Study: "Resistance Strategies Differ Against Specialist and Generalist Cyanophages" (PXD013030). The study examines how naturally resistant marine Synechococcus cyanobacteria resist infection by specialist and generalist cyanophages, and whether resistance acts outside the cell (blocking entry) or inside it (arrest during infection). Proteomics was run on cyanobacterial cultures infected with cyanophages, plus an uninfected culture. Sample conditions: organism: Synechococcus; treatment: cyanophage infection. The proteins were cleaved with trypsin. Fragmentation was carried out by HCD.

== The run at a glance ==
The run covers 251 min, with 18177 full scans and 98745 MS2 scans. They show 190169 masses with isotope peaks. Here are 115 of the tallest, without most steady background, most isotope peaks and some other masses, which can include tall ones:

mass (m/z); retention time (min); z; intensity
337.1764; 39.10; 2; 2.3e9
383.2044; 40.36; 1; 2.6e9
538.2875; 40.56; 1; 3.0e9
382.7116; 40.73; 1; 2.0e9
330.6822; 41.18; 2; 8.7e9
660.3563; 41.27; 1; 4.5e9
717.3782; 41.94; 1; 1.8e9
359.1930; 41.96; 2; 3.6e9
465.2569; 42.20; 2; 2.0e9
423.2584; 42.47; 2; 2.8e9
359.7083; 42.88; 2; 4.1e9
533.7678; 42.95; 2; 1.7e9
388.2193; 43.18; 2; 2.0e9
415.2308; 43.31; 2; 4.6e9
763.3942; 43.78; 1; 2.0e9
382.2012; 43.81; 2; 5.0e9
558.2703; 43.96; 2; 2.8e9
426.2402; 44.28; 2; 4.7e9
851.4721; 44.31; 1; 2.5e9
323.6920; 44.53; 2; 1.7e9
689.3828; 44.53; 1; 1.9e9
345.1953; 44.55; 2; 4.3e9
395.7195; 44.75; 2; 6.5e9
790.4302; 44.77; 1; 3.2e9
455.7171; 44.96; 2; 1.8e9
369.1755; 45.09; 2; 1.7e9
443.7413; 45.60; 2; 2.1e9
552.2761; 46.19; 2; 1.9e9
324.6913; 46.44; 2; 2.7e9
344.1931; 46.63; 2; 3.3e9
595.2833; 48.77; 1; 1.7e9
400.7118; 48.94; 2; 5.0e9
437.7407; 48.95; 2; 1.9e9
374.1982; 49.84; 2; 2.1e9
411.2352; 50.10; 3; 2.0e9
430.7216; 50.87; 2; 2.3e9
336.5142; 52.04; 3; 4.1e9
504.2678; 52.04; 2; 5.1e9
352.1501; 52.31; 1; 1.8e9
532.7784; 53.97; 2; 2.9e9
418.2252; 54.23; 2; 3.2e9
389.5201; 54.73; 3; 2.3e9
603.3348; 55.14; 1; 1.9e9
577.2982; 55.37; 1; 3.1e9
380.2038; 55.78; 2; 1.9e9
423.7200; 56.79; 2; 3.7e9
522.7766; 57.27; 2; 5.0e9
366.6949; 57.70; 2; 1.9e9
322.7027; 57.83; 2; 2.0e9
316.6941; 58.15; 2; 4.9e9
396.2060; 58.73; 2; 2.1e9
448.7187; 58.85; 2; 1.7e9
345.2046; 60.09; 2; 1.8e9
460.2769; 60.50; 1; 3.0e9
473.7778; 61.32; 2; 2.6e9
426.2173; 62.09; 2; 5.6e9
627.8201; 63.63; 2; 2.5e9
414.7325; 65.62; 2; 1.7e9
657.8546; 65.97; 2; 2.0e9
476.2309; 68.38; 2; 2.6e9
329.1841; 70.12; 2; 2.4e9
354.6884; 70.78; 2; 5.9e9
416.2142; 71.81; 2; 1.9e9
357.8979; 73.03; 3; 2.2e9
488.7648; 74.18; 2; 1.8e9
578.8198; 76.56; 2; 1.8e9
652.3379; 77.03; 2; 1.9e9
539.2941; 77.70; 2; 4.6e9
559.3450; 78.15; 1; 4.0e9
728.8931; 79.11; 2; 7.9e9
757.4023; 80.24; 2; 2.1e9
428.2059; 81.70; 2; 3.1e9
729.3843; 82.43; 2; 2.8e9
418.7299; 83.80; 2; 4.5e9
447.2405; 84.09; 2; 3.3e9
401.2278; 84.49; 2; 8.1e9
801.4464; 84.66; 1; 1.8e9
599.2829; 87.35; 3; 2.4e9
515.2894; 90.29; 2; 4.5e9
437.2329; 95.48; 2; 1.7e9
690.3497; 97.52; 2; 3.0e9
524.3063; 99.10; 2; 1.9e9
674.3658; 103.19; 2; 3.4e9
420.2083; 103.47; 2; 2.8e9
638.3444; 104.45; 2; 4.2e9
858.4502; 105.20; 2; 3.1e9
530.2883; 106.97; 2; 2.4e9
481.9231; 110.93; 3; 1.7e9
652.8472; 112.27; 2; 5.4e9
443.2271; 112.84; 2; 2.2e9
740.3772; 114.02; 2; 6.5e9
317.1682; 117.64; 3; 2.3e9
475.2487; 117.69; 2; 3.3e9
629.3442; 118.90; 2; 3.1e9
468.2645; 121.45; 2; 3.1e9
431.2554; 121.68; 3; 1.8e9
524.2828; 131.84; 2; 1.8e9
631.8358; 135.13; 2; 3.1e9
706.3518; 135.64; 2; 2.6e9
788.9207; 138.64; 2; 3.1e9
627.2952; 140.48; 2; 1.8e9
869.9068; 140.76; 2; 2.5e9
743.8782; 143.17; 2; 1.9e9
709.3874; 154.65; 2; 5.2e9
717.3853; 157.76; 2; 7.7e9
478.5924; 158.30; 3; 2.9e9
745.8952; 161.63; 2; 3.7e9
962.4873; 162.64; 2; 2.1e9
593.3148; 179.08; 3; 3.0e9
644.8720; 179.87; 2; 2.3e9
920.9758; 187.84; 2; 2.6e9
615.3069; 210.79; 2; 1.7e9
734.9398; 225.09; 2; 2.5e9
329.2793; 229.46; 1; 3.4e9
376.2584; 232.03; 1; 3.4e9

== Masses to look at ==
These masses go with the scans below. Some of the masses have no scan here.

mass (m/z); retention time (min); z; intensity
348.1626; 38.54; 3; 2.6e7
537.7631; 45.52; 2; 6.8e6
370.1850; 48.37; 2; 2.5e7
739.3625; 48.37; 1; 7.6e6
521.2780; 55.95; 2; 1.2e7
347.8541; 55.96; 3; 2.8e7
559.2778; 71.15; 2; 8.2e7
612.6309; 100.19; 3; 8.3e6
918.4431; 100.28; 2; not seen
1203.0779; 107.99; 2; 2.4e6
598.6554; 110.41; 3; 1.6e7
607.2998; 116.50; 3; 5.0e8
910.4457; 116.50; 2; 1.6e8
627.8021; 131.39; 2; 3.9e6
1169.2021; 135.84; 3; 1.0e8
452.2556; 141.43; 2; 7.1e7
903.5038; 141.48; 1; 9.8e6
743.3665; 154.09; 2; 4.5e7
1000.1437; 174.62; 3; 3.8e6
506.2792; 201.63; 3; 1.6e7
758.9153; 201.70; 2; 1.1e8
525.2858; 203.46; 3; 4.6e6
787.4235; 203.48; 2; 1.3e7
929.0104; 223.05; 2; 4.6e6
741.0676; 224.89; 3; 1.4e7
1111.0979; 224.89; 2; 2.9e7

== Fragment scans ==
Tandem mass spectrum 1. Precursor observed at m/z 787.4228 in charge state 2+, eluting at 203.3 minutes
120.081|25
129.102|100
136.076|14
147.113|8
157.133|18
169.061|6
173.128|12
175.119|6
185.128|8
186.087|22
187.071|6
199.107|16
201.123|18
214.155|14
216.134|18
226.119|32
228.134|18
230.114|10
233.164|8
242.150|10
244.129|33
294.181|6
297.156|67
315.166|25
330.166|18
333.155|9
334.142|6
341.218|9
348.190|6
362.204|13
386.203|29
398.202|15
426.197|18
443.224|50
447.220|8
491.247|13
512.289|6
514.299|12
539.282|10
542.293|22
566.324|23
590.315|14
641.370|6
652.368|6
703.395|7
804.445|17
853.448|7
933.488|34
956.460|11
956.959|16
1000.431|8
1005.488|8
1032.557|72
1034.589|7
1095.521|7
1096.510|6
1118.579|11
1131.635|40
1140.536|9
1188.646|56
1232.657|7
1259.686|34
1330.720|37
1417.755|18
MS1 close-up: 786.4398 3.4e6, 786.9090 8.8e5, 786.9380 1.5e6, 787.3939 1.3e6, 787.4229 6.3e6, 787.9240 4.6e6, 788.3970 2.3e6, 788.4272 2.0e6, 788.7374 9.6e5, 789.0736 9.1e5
Annotated peaks: y1 +K = 147.113, y4 +SGA = 362.204, y5 +E = 491.247, y6 +V = 590.315, y7 +L = 703.395, y8 +T = 804.445, y9 +E = 933.488, y10 +V = 1032.557, y11 +V = 1131.635, y12 +G = 1188.646, y13 +A = 1259.686, y14 +A = 1330.720, y15 +S = 1417.755, b2 +(+57.02)-VS = 244.129, b3 +A = 315.166, b4 +A = 386.203, b5 +G = 443.224, b6 +V = 542.293, y2-NH3 = 201.123, b2-H2O = 226.119, b3-H2O = 297.156, b9-H2O = 853.448, a1 = 129.102, a2 = 216.134, a6 = 514.299, AGV internal = 228.134, SAA internal = 230.114, VET internal = 330.166
Candidate peptides: {"(+57.02)-VSAAGVVETLVESGAK": "probable, 85%"}

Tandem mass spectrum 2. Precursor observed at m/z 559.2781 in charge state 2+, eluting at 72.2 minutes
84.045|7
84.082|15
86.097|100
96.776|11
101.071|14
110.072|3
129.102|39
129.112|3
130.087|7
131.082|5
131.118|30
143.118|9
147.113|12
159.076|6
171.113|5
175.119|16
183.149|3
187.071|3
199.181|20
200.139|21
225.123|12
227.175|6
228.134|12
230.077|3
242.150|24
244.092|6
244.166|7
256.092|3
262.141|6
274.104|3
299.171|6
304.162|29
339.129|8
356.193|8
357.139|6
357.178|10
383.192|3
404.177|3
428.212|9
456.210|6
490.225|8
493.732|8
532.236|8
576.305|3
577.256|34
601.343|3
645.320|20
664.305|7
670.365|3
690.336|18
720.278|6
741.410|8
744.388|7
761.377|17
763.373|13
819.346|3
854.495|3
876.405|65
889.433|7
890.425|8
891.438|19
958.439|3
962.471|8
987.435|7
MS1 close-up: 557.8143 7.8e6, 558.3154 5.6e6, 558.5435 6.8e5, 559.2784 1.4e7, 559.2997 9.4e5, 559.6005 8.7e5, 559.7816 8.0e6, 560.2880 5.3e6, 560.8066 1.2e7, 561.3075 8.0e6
Annotated peaks: y1 +R = 175.119, y2 +E = 304.162, y4 +AD = 490.225, y5 +S = 577.256, y6 +I = 690.336, y7 +A = 761.377, y8 +D = 876.405, b2 +LQ = 242.150, b3 +D = 357.178, b4 +A = 428.212, y9-NH3 = 987.435, y9-H2O^2 = 493.732, b2-NH3 = 225.123, SA-CO internal = 131.082, SA internal = 159.076, DA internal = 187.071, QD internal = 244.092, SAD-H2O internal = 256.092, SAD internal = 274.104, E-H2O immonium = 84.045, L/I immonium = 86.097, Q immonium = 101.071
Candidate peptides: {"LQDAISADER": "secure, 99%"}

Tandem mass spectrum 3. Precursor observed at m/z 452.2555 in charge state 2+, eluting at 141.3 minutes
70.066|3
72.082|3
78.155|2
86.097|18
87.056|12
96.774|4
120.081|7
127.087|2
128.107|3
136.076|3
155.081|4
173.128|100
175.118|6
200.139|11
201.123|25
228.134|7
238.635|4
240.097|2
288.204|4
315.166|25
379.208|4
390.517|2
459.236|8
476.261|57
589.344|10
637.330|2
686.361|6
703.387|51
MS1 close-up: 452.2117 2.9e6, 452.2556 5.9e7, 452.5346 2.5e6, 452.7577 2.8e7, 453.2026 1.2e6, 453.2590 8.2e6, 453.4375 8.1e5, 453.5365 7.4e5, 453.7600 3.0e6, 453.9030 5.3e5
Annotated peaks: y1 +R = 175.118, y3 +GF = 379.208, y4 +P = 476.261, y4^2 = 238.635, y5 +L = 589.344, y6 +N = 703.387, b2 +SI = 201.123, b3 +N = 315.166, y4-NH3 = 459.236, y6-NH3 = 686.361, a2 = 173.128, PG-CO internal = 127.087, PG internal = 155.081, IN-CO internal = 200.139, IN internal = 228.134, P immonium = 70.066, L/I immonium = 86.097, N immonium = 87.056, F immonium = 120.081
Candidate peptides: {"SINLPGFR": "secure, 99%"}

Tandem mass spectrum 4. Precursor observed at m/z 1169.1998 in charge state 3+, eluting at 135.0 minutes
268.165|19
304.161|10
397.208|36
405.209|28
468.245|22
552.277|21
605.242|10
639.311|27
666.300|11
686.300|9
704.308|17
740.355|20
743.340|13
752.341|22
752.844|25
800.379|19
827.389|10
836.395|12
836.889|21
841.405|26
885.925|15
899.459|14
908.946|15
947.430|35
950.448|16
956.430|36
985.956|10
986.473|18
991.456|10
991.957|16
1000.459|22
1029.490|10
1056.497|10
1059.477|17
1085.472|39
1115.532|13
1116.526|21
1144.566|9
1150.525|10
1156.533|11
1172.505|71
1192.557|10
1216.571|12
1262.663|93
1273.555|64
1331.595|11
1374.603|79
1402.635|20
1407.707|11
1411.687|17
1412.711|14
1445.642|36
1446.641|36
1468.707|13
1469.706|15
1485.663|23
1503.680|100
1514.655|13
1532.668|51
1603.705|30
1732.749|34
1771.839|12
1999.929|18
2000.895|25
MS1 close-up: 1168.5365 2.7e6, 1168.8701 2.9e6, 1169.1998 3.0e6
Annotated peaks: none made
Candidate peptides: unidentified

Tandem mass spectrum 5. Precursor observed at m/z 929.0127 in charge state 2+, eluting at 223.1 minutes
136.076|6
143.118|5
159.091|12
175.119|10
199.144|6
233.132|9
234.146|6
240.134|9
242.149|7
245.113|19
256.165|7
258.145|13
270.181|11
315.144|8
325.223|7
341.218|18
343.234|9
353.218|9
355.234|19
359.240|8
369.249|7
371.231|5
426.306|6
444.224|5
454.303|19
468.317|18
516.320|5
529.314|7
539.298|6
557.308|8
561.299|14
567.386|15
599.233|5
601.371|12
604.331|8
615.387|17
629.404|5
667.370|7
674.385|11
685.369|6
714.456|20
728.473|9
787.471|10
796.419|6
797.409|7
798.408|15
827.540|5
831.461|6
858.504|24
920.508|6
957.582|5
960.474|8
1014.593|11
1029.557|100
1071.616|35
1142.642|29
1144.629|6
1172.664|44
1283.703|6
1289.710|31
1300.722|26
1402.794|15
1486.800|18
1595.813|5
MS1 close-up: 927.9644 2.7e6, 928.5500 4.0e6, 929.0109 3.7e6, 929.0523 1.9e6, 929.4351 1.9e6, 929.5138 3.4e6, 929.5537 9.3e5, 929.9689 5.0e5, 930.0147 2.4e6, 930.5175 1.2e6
Annotated peaks: y1 +R = 175.119, y3 +AI = 359.240, y5 +SD = 561.299, y6 +L = 674.385, y7 +L = 787.471, y8 +A = 858.504, y9 +V = 957.582, y10 +G = 1014.593, y11 +G = 1071.616, y12 +T = 1172.664, y13 +Q = 1300.722, y14 +W = 1486.800, b3 +LGS = 258.145, b4 +I = 371.231, b5 +W = 557.308, b6 +Q = 685.369, y13-NH3 = 1283.703, b3-H2O = 240.134, b4-H2O = 353.218, b5-H2O = 539.298, a2 = 143.118, a4 = 343.234, a5 = 529.314, precursor-NH3^2 = 920.508, GVAL internal = 341.218, GSIW internal = 444.224, W immonium = 159.091
Candidate peptides: {"LGSIWQTGGVALLSDAIR": "secure, 99%"}

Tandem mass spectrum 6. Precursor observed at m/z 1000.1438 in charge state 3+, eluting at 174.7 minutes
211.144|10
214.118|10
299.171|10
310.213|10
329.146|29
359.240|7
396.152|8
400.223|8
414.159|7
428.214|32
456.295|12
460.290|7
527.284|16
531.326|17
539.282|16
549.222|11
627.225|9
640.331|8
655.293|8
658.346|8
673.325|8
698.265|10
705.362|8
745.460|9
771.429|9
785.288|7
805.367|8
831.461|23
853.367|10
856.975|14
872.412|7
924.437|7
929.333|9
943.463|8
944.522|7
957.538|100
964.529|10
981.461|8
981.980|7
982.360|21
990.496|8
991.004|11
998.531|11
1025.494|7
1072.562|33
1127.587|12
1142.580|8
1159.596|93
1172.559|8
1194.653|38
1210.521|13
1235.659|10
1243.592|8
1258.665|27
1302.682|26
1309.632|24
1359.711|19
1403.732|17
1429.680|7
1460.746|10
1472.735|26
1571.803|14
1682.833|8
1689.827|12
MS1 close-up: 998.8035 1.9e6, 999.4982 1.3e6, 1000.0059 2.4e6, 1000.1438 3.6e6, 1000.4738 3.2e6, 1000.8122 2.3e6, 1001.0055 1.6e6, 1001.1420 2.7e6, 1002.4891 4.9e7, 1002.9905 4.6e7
Annotated peaks: y3 +AIR = 359.240, y4 +T = 460.290, y5 +A = 531.326, y7 +TI = 745.460, y9 +PD = 957.538, y10 +D = 1072.562, y11 +S = 1159.596, y12 +V = 1258.665, y13 +T = 1359.711, y14 +T = 1460.746, y16 +ND = 1689.827, b5 = 627.225, b6 +A = 698.265, b7 +S = 785.288, b12 = 1210.521, y11-NH3 = 1142.580, y19-H2O^2 = 991.004, PL internal = 211.144, VN internal = 214.118, PLV internal = 310.213, VND internal = 329.146, PLVND internal = 539.282, PLVNDT internal = 640.331
Candidate peptides: {"M(+15.99)M(+15.99)GFQASGSAPLVNDTTVSDPDTIATAIR": "secure, 99%"}

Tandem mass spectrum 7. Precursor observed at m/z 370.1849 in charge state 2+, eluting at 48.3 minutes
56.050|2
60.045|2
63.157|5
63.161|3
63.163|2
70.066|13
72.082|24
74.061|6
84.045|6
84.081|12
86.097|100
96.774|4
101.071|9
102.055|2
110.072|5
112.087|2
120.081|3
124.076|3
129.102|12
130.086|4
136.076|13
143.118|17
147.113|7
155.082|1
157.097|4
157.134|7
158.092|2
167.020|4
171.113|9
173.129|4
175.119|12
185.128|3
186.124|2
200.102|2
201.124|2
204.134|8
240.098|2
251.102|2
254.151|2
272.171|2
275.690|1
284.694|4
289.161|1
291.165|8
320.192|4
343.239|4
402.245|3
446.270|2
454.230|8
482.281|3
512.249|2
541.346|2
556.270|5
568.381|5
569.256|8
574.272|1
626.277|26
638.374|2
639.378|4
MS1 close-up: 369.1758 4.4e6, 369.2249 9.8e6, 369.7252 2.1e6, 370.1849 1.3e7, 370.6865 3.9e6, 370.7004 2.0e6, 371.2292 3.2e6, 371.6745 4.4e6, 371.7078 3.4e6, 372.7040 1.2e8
Annotated peaks: y1 +K = 147.113, y2 +G = 204.134, y3 +S = 291.165, y4 +Y = 454.230, y5 +D = 569.256, y6 +G = 626.277, b2 +LG = 171.113, y1-H2O = 129.102, y1-NH3 = 130.086, y2-H2O = 186.124, a2 = 143.118, YS internal = 251.102, S immonium = 60.045, K-NH3 immonium = 84.081, L/I immonium = 86.097, Y immonium = 136.076
Candidate peptides: {"LGDYSGK": "secure, 99%"}

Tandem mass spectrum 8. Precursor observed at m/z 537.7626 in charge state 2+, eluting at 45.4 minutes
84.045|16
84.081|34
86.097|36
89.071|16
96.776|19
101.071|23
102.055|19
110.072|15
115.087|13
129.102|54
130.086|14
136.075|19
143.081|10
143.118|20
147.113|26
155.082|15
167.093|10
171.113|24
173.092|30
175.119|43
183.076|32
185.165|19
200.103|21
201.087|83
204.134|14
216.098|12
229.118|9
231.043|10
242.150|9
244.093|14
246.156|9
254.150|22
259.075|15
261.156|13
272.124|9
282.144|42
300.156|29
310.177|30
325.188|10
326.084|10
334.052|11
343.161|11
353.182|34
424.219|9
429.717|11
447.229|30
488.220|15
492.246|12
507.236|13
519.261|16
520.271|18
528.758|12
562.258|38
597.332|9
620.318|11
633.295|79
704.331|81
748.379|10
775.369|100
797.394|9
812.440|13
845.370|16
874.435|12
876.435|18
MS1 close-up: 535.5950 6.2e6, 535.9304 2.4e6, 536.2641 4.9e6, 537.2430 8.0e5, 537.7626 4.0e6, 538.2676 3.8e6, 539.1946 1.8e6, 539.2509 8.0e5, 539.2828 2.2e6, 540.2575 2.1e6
Annotated peaks: y1 +R = 175.119, y4 +SQG = 447.229, y5 +D = 562.258, y6 +A = 633.295, y7 +A = 704.331, y8 +A = 775.369, y9 +V = 874.435, b2 +EA = 201.087, b3 +V = 300.156, b2-H2O = 183.076, b3-H2O = 282.144, b4-H2O = 353.182, b5-H2O = 424.219, a1 = 102.055, a2 = 173.092, precursor-H2O^2 = 528.758, AA-CO internal = 115.087, AA internal = 143.081, AV-CO internal = 143.118, AV internal = 171.113, SQ internal = 216.098, AVA internal = 242.150, E-H2O immonium = 84.045, Q immonium = 101.071
Candidate peptides: {"EAVAAADSQGR": "secure, 99%"}

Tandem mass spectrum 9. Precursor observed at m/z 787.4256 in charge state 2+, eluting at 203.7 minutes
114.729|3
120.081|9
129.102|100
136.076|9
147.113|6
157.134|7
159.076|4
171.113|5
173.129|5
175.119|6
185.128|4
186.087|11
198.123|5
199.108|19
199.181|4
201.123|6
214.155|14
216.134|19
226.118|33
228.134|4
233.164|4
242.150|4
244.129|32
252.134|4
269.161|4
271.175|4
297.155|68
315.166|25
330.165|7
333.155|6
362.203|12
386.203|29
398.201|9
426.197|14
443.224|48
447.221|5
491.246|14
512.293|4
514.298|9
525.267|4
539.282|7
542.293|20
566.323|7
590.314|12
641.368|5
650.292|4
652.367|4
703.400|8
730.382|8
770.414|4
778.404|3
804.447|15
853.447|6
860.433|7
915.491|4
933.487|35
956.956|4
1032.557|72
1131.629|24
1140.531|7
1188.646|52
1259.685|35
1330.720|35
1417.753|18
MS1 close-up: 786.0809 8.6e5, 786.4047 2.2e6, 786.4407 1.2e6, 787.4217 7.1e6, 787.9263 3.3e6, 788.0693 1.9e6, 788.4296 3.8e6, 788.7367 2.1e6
The same precursor as scan 1 and at about the same time. Recurring here: that scan's y8, y9, y10, y11, y12, y13, y14 and y15.
Annotated peaks: y1 +K = 147.113, y4 +SGA = 362.203, y5 +E = 491.246, y6 +V = 590.314, y7 +L = 703.400, y8 +T = 804.447, y9 +E = 933.487, y10 +V = 1032.557, y11 +V = 1131.629, y12 +G = 1188.646, y13 +A = 1259.685, y14 +A = 1330.720, y15 +S = 1417.753, b2 +(+57.02)-VS = 244.129, b3 +A = 315.166, b4 +A = 386.203, b5 +G = 443.224, b6 +V = 542.293, b7 +V = 641.368, y2-NH3 = 201.123, b2-H2O = 226.118, b3-H2O = 297.155, b9-H2O = 853.447, a1 = 129.102, a2 = 216.134, a6 = 514.298, SA internal = 159.076, AGV internal = 228.134, VET internal = 330.165
Candidate peptides: {"(+57.02)-VSAAGVVETLVESGAK": "favoured, 75%"}

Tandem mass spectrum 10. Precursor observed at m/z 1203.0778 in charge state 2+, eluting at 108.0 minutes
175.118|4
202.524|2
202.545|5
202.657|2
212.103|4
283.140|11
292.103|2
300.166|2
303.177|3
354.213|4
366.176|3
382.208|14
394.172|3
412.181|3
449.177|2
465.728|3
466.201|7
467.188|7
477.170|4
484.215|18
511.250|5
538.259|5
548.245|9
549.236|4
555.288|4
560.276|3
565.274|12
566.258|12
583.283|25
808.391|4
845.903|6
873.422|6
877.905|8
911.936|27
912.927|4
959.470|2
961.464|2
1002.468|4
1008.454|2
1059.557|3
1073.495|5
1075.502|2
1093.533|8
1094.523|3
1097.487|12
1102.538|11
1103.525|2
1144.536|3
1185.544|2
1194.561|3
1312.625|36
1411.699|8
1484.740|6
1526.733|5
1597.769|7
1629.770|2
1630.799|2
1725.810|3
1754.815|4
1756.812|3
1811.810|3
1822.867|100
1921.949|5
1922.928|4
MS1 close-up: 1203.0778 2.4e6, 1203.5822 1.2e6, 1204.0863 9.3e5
Annotated peaks: y1 +R = 175.118, y2 +Q = 303.177, y4 +QE = 560.276, y7 +GQQ = 873.422, y8 +E = 1002.468, y9 +A = 1073.495, y10 +A = 1144.536, y12 +PA = 1312.625, y13 +V = 1411.699, y14 +D = 1526.733, y15 +A = 1597.769, y17 +GA = 1725.810, y18 +P = 1822.867, y18^2 = 911.936, y19 +V = 1921.949, y19^2 = 961.464, y22^2 +PNA = 1102.538, b5 = 484.215, b6 +V = 583.283, b9 +PGA = 808.391, b12 +ADV = 1093.533, b5-H2O = 466.201, b5-NH3 = 467.188, b6-H2O = 565.274, b6-NH3 = 566.258, b12-H2O = 1075.502, a6 = 555.288, precursor-NH3^2 = 1194.561, NP internal = 212.103, PNA internal = 283.140, PNAV internal = 382.208, PGAAD internal = 412.181, PGAADV internal = 511.250
Candidate peptides: {"SNPNAVPGAADVPAAAEGQQQEQR": "secure, 99%"}

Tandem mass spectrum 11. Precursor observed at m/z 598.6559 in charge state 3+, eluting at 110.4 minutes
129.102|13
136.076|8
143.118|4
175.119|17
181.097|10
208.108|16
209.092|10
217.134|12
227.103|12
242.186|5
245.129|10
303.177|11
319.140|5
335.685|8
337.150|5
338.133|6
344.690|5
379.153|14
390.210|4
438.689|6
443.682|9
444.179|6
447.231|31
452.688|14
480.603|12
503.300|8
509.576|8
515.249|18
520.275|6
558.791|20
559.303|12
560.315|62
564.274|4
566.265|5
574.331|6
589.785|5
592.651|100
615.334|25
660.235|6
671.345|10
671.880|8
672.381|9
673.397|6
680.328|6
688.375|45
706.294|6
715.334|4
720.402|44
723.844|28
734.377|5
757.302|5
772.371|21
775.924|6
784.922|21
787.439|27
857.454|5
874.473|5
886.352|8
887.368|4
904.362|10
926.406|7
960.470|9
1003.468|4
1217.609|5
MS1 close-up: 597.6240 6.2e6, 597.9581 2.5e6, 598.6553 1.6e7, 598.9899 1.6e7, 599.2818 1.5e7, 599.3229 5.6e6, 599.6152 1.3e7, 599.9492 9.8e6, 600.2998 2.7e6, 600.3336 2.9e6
Annotated peaks: y1 +R = 175.119, y4 +GSA = 390.210, y5 +G = 447.231, y6 +L = 560.315, y8 +SS = 734.377, y10 +PE = 960.470, y11^2 +R = 558.791, y12^2 +L = 615.334, y13^2 +L = 671.880, y14^2 +P = 720.402, y14^3 = 480.603, y15^2 +E = 784.922, y15-H2O^2 = 775.924, b2-H2O = 208.108, b2-NH3 = 209.092, b3-H2O = 337.150, b3-NH3 = 338.133, b11-NH3 = 1217.609, precursor-H2O^3 = 592.651, PE internal = 227.103, y13^2 iso1 = 672.381
Candidate peptides: {"QPEPLLRPESSLGGSAR": "secure, 99%"}

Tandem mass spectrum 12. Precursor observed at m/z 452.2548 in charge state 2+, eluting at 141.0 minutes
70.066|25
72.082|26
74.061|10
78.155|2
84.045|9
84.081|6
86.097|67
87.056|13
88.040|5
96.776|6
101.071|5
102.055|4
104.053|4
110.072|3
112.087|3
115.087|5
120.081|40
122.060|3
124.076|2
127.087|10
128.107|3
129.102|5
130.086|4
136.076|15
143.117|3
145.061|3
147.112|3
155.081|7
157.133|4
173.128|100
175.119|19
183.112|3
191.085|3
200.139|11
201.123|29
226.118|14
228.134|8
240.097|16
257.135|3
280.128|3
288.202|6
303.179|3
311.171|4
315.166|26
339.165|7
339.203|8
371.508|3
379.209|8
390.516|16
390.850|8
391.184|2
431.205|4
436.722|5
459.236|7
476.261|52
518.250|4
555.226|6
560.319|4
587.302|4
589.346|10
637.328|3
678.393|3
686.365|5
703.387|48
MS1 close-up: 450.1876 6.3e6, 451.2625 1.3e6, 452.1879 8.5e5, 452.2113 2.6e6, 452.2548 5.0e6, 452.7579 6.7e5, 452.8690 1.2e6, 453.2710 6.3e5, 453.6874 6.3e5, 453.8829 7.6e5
Same precursor as scan 3 and at about the same time. Recurring here: scan 3's b2, b3, y1, y3, y4, y5 and y6.
Annotated peaks: y1 +R = 175.119, y3 +GF = 379.209, y4 +P = 476.261, y5 +L = 589.346, y6 +N = 703.387, b2 +SI = 201.123, b3 +N = 315.166, y4-NH3 = 459.236, y6-NH3 = 686.365, b2-H2O = 183.112, a2 = 173.128, PG-CO internal = 127.087, PG internal = 155.081, IN-CO internal = 200.139, IN internal = 228.134, P immonium = 70.066, L/I immonium = 86.097, N immonium = 87.056, R-NH3 immonium = 112.087, F immonium = 120.081
Candidate peptides: {"SINLPGFR": "secure, 99%"}

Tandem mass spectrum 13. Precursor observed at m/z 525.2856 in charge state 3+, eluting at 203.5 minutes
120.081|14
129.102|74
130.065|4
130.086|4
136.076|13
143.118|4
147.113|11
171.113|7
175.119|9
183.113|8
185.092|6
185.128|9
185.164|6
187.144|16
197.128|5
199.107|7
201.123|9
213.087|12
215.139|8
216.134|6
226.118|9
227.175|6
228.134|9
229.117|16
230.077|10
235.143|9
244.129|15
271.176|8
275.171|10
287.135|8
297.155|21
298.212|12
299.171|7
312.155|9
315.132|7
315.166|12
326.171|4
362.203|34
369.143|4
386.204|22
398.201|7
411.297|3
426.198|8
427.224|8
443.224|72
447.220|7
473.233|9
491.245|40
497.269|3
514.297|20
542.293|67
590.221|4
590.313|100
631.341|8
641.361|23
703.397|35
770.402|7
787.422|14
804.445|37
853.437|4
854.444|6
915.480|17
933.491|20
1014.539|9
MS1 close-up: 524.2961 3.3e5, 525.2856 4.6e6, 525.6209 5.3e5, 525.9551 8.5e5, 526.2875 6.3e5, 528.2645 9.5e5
The same neutral mass as scan 1, in a different charge state and at about the same time. Recurring here: that scan's b6, y1, y4, y5, y6, y7, y8 and y9.
Annotated peaks: y1 +K = 147.113, y3 +GA = 275.171, y4 +S = 362.203, y5 +E = 491.245, y6 +V = 590.313, y7 +L = 703.397, y8 +T = 804.445, y9 +E = 933.491, b2 +(+57.02)-VS = 244.129, b3 +A = 315.166, b4 +A = 386.204, b5 +G = 443.224, b6 +V = 542.293, b7 +V = 641.361, b8 +E = 770.402, y1-NH3 = 130.086, y2-NH3 = 201.123, y5-H2O = 473.233, y8-NH3 = 787.422, y9-H2O = 915.480, y10-H2O = 1014.539, b2-H2O = 226.118, b3-H2O = 297.155, b9-H2O = 853.437, a1 = 129.102, a2 = 216.134, a6 = 514.297, TL-CO internal = 187.144, TL-H2O internal = 197.128, TL internal = 215.139, AGV internal = 228.134, VE internal = 229.117, SAAG internal = 287.135, AAGV internal = 299.171
Candidate peptides: {"(+57.02)-VSAAGVVETLVESGAK": "favoured, 75%"}

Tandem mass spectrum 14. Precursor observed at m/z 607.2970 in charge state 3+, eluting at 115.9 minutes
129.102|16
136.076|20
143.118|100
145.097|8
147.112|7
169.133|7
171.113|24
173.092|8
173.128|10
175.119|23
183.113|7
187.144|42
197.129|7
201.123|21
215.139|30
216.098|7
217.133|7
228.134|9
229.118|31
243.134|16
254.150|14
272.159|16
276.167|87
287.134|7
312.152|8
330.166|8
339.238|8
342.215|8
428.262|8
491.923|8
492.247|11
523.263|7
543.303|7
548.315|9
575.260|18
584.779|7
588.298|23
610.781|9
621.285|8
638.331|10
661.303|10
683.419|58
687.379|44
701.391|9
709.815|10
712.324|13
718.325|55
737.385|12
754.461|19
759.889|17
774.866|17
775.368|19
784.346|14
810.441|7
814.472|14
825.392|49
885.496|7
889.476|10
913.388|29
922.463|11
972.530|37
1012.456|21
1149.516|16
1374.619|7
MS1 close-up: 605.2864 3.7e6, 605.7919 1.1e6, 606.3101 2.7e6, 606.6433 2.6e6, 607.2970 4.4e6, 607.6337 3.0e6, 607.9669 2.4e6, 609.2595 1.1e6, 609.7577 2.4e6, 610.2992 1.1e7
Annotated peaks: y1 +R = 175.119, y2 +T = 276.167, y5 +ETD = 621.285, y6 +Y = 784.346, y7 +E = 913.388, y8 +V = 1012.456, y9 +H = 1149.516, y9^2 = 575.260, y10^2 +A = 610.781, y11^2 +T = 661.303, y12^2 +N = 718.325, y13^2 +I = 774.866, y14^2 +T = 825.392, b2 +GI = 171.113, b3 +T = 272.159, y12-NH3^2 = 709.815, b3-H2O = 254.150, a2 = 143.118, TA-CO internal = 145.097, TA internal = 173.092, IT-CO internal = 187.144, IT-H2O internal = 197.129, VE-CO internal = 201.123, IT internal = 215.139, NT internal = 216.098, IN internal = 228.134, VE internal = 229.118, NTA internal = 287.134, Y immonium = 136.076, y13^2 iso1 = 775.368
Candidate peptides: {"GITINTAHVEYETDTR": "secure, 99%"}

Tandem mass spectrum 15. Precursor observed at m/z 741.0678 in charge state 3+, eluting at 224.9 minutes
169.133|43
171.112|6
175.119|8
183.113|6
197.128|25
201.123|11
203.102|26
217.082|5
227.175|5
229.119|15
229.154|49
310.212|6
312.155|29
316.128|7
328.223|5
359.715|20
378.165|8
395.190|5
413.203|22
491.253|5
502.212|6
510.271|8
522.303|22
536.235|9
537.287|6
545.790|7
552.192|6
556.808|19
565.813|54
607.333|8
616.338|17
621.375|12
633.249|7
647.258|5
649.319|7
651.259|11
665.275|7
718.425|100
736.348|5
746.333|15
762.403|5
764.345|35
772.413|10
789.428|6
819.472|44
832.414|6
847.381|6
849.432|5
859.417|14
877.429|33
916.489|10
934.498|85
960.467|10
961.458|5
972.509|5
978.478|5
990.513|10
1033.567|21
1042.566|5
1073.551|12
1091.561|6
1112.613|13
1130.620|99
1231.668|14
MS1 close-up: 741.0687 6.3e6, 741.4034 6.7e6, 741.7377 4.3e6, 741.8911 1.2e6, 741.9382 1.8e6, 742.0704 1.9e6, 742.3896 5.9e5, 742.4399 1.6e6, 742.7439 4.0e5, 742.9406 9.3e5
Annotated peaks: y1 +R = 175.119, y4 +SLF = 522.303, y5 +V = 621.375, y6 +P = 718.425, y6^2 = 359.715, y7 +T = 819.472, y8 +D = 934.498, y9 +V = 1033.567, y10 +P = 1130.620, y10^2 = 565.813, y11 +T = 1231.668, y11^2 = 616.338, b2 +LD = 229.119, b5 +GTD = 502.212, b6 +Y = 665.275, b7 +V = 764.345, b8 +L = 877.429, b9 +L = 990.513, b10 +T = 1091.561, y8-H2O = 916.489, y10-H2O = 1112.613, y10-H2O^2 = 556.808, y11-H2O^2 = 607.333, b7-H2O = 746.333, b8-H2O = 859.417, b9-H2O = 972.509, b10-H2O = 1073.551, a2 = 201.123, a7 = 736.348, a8 = 849.432, PV-CO internal = 169.133, PV internal = 197.128, TD internal = 217.082, LL internal = 227.175, LLT-H2O internal = 310.212, PVD internal = 312.155, LLT internal = 328.223, DYV internal = 378.165, TPVD internal = 413.203, DYVL internal = 491.253
Candidate peptides: {"LDGTDYVLLTPVDTPVSLFR": "probable, 90%"}

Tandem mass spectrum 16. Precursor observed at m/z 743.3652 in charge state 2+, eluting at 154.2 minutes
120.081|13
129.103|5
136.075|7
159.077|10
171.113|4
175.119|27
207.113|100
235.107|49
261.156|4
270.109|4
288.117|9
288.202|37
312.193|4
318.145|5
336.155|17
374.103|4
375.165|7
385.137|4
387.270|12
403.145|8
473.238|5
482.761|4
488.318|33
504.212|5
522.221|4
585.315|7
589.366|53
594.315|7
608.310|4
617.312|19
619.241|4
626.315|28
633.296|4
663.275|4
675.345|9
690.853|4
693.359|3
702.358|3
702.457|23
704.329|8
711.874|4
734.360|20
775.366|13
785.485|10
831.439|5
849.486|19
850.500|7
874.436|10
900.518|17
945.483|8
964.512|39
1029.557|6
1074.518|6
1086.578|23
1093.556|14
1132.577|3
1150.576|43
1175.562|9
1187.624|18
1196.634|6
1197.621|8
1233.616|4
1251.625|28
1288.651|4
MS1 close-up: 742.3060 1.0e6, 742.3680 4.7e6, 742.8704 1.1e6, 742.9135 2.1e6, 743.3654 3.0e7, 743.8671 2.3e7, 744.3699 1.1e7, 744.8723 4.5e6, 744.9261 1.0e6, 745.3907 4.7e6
Annotated peaks: y1 +R = 175.119, y2 +L = 288.202, y3 +V = 387.270, y4 +T = 488.318, y5 +T = 589.366, y6 +L = 702.457, y7 +M(+15.99) = 849.486, y8 +D = 964.512, y8^2 = 482.761, y9 +E = 1093.556, y10 +G = 1150.576, y11 +T = 1251.625, y11^2 = 626.315, b2 +SF = 235.107, b3 +T = 336.155, b5 +GE = 522.221, y7-CH4SO = 785.485, y8-CH4SO = 900.518, y9-CH4SO = 1029.557, y10-CH4SO = 1086.578, y11-CH4SO = 1187.624, y11-H2O = 1233.616, y11-CH4SO^2 = 594.315, y11-H2O^2 = 617.312, b3-H2O = 318.145, b4-H2O = 375.165, b5-H2O = 504.212, b6-H2O = 619.241, a2 = 207.113, precursor-H2O^2 = 734.360, TG internal = 159.077, TGE-H2O internal = 270.109, TGE internal = 288.117, TGED internal = 403.145, F immonium = 120.081
Candidate peptides: {"SFTGEDM(+15.99)LTTVLR": "secure, 99%"}

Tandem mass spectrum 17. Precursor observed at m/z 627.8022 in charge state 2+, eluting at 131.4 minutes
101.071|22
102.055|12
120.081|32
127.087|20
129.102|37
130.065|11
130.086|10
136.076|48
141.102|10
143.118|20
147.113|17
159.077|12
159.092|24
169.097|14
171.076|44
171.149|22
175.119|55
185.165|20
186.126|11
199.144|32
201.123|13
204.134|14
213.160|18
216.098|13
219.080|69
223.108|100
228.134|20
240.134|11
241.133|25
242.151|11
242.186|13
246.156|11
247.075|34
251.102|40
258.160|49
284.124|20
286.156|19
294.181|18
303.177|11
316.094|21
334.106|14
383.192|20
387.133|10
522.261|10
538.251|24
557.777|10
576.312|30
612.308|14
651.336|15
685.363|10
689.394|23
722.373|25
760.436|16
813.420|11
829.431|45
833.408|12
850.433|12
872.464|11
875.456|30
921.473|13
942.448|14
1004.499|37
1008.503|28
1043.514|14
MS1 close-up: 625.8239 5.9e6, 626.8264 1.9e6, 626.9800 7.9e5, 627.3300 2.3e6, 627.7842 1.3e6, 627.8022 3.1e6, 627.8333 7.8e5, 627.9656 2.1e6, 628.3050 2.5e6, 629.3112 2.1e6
Annotated peaks: y1 +R = 175.119, y5 = 576.312, y6 +I = 689.394, y7 +A = 760.436, y8 +D = 875.456, y9 +E = 1004.499, b2 +SY = 251.102, a2 = 223.108, E immonium = 102.055, Y immonium = 136.076
Candidate peptides: {"SYEDAINSLSR": "secure, 99%"}

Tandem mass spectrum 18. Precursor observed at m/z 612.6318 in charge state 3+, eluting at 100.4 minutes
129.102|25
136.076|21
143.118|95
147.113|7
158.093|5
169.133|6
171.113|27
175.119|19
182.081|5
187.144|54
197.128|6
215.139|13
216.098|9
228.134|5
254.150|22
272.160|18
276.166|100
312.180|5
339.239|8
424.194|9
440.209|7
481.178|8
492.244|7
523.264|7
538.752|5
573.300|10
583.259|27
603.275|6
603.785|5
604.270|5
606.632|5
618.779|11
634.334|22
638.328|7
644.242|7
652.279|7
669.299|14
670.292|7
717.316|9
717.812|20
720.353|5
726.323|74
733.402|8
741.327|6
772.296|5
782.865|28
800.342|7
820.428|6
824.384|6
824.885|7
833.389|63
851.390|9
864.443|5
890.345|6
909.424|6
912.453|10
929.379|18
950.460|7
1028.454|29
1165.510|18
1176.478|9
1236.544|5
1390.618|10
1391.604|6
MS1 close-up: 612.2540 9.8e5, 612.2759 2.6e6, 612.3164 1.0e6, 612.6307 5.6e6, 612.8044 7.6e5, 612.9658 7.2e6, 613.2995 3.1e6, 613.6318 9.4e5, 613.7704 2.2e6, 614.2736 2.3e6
Annotated peaks: none made
Candidate peptides: none found

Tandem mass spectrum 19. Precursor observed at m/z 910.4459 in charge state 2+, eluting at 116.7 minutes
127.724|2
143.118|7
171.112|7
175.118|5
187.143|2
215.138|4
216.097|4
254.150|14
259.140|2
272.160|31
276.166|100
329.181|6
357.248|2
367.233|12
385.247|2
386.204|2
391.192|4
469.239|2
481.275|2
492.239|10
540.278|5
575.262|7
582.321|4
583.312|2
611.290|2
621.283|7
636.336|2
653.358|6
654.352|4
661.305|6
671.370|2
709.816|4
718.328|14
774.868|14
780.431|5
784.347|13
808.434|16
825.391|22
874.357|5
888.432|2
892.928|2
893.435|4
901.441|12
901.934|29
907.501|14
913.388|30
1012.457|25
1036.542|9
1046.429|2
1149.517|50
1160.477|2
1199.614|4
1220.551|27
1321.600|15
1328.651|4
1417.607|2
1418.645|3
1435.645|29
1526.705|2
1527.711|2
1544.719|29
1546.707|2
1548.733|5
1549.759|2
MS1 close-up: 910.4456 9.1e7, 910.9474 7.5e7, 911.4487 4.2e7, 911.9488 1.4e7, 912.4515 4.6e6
Same neutral mass as scan 14, at another charge. Recurring here: that scan's y7, y8, y9, y9^2, y11^2, y12^2, y13^2 and y14^2.
Annotated peaks: y1 +R = 175.118, y2 +T = 276.166, y3 +D = 391.192, y4 +T = 492.239, y5 +E = 621.283, y6 +Y = 784.347, y7 +E = 913.388, y8 +V = 1012.457, y9 +H = 1149.517, y9^2 = 575.262, y10 +A = 1220.551, y11 +T = 1321.600, y11^2 = 661.305, y12 +N = 1435.645, y12^2 = 718.328, y13 +I = 1548.733, y13^2 = 774.868, y14^2 +T = 825.391, b2 +GI = 171.112, b3 +T = 272.160, b4 +I = 385.247, b7 +NTA = 671.370, b8 +H = 808.434, b9 +V = 907.501, b10 +E = 1036.542, b11 +Y = 1199.614, b12 +E = 1328.651, b14 +TD = 1544.719, y2-NH3 = 259.140, y12-NH3^2 = 709.816, b3-H2O = 254.150, b4-H2O = 367.233, b5-H2O = 481.275, b6-H2O = 582.321, b6-NH3 = 583.312, b7-H2O = 653.358, b7-NH3 = 654.352, b14-H2O = 1526.705, a2 = 143.118, a4 = 357.248, a8 = 780.431, precursor-H2O^2 = 901.441, precursor-NH3^2 = 901.934, IT-CO internal = 187.143, IT internal = 215.138, NT internal = 216.097, TIN internal = 329.181, b14-H2O iso1 = 1527.711
Candidate peptides: {"GITINTAHVEYETDTR": "secure, 99%"}

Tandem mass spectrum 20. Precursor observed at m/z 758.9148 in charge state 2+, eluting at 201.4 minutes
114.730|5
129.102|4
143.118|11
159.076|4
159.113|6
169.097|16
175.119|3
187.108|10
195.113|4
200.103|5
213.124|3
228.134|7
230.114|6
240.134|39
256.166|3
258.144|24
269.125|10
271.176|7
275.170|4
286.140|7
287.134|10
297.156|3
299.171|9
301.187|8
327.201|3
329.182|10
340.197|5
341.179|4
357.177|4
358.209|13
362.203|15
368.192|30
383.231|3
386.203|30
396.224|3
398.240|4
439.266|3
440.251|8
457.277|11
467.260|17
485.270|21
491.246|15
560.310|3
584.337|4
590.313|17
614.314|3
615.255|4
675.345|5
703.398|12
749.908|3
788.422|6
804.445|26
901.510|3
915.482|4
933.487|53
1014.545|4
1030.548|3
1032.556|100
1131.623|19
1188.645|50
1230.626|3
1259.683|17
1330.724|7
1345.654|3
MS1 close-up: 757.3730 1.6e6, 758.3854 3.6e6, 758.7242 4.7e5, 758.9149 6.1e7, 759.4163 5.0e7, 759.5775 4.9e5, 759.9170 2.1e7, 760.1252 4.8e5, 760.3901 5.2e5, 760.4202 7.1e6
Compared with scan 1, this peptide measures about 57.02 Da lighter. Recurring here: scan 1's y7, y8, y9, y10, y11, y12, y13 and y14. Moved by the same mass: that scan's b2 to 187.108, b3 to 258.144, b4 to 329.182, b5 to 386.203, b6 to 485.270.
Annotated peaks: y3 +GAK = 275.170, y4 +S = 362.203, y5 +E = 491.246, y6 +V = 590.313, y7 +L = 703.398, y8 +T = 804.445, y9 +E = 933.487, y10 +V = 1032.556, y11 +V = 1131.623, y12 +G = 1188.645, y13 +A = 1259.683, y14 +A = 1330.724, b2 +VS = 187.108, b3 +A = 258.144, b4 +A = 329.182, b5 +G = 386.203, b6 +V = 485.270, b7 +V = 584.337, y1-H2O = 129.102, y9-H2O = 915.482, y10-H2O = 1014.545, b2-H2O = 169.097, b3-H2O = 240.134, b5-H2O = 368.192, b6-H2O = 467.260, a2 = 159.113, a4 = 301.187, a5 = 358.209, a6 = 457.277, precursor-H2O^2 = 749.908, SA internal = 159.076, AAG internal = 200.103, AGV internal = 228.134, SAA internal = 230.114, GVV internal = 256.166, SAAG internal = 287.134, AAGV internal = 299.171, AGVV internal = 327.201
Candidate peptides: {"VSAAGVVETLVESGAK": "secure, 99%"}

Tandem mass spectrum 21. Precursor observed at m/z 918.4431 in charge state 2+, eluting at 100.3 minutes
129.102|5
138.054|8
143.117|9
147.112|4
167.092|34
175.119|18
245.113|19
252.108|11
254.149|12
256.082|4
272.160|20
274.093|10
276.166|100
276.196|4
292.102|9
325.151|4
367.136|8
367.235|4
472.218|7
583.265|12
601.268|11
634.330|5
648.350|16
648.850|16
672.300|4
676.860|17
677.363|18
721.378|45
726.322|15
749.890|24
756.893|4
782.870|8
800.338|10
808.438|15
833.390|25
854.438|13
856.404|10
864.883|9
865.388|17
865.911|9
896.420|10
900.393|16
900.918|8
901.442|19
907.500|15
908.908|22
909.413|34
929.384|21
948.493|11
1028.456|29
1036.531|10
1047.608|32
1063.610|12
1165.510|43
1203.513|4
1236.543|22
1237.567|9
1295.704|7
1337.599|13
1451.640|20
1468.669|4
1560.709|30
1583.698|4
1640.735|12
Annotated peaks: none made
Candidate peptides: unassigned

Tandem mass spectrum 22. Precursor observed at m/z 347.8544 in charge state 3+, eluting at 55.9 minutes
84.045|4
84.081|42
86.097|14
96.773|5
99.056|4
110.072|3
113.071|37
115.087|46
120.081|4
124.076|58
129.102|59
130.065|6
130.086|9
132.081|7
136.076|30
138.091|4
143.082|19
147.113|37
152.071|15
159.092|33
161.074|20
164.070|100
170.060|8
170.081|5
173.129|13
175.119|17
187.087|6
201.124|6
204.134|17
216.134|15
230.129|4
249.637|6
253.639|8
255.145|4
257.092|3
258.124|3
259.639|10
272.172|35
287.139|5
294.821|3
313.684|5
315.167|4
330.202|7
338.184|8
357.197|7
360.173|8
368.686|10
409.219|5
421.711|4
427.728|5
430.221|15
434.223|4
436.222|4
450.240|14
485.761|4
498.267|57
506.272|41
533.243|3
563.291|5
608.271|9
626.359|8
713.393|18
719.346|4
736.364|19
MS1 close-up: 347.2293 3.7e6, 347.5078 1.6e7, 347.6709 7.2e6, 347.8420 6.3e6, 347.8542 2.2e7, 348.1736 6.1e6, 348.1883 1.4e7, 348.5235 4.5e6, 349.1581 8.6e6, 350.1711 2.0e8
Annotated peaks: y1 +R = 175.119, y2 +P = 272.172, y4 +PE = 498.267, y4^2 = 249.637, y5 +K = 626.359, y5^2 = 313.684, y6 +S = 713.393, y6^2 = 357.197, y7^2 +W = 450.240, y8^2 +A = 485.761, b2 +AA = 143.082, b8^2 = 434.223, y2-NH3 = 255.145, a2 = 115.087, E-H2O immonium = 84.045, K-NH3 immonium = 84.081, W immonium = 159.092
Candidate peptides: {"AAWSKPEPR": "secure, 99%"}

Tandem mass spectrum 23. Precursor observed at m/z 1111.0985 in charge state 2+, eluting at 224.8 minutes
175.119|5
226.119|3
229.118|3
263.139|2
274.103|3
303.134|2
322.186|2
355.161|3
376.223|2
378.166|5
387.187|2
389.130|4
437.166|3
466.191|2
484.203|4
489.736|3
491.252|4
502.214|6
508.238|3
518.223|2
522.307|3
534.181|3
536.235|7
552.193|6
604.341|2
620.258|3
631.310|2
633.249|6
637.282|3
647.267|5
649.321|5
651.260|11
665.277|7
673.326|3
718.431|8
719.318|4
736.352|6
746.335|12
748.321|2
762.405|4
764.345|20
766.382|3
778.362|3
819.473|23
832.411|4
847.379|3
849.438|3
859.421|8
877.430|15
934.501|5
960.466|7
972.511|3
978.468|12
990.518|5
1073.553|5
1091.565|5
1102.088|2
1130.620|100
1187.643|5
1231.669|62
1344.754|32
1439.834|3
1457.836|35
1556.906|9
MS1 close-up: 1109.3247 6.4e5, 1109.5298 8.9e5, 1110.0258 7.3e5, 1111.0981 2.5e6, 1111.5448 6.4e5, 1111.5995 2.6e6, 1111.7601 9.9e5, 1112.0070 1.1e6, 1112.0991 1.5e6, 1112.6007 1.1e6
The same neutral mass as scan 15, in a different charge state and at about the same time. Recurring here: scan 15's b10, y1, y4, y6, y7, y8, y10 and y11.
Annotated peaks: y1 +R = 175.119, y2 +F = 322.186, y4 +SL = 522.307, y6 +PV = 718.431, y7 +T = 819.473, y8 +D = 934.501, y10 +PV = 1130.620, y11 +T = 1231.669, y12 +L = 1344.754, y13 +L = 1457.836, y14 +V = 1556.906, b2 +LD = 229.118, b4 +GT = 387.187, b5 +D = 502.214, b6 +Y = 665.277, b7 +V = 764.345, b8 +L = 877.430, b9 +L = 990.518, b10 +T = 1091.565, y5-NH3 = 604.341, y13-H2O = 1439.834, b5-H2O = 484.203, b6-H2O = 647.267, b7-H2O = 746.335, b8-H2O = 859.421, b9-H2O = 972.511, b10-H2O = 1073.553, a6 = 637.282, a7 = 736.352, a8 = 849.438, precursor-H2O^2 = 1102.088, YV internal = 263.139, DGT internal = 274.103, YVL internal = 376.223, DYV internal = 378.166, DGTD internal = 389.130, GTDY internal = 437.166, DYVL internal = 491.252
Candidate peptides: {"LDGTDYVLLTPVDTPVSLFR": "probable, 90%"}

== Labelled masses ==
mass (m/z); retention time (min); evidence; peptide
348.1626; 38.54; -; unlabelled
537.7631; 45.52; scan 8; EAVAAADSQGR
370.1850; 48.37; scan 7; LGDYSGK
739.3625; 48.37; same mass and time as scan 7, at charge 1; LGDYSGK
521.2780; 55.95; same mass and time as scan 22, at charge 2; AAWSKPEPR
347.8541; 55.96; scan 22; AAWSKPEPR
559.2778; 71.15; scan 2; LQDAISADER
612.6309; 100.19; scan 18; unlabelled
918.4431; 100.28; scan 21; unlabelled
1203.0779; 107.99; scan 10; SNPNAVPGAADVPAAAEGQQQEQR
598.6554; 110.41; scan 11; QPEPLLRPESSLGGSAR
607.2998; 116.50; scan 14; GITINTAHVEYETDTR
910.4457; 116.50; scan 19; GITINTAHVEYETDTR
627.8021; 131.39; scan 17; SYEDAINSLSR
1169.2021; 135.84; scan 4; unlabelled
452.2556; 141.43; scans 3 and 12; SINLPGFR
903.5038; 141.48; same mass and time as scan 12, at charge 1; SINLPGFR
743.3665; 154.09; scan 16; SFTGEDM(+15.99)LTTVLR
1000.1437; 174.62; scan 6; M(+15.99)M(+15.99)GFQASGSAPLVNDTTVSDPDTIATAIR
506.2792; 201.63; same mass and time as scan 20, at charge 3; VSAAGVVETLVESGAK
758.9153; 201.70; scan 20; VSAAGVVETLVESGAK
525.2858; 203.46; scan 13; (+57.02)-VSAAGVVETLVESGAK (uncertain)
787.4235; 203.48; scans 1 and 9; (+57.02)-VSAAGVVETLVESGAK
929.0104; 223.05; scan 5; LGSIWQTGGVALLSDAIR
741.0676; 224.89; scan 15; LDGTDYVLLTPVDTPVSLFR
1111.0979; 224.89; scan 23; LDGTDYVLLTPVDTPVSLFR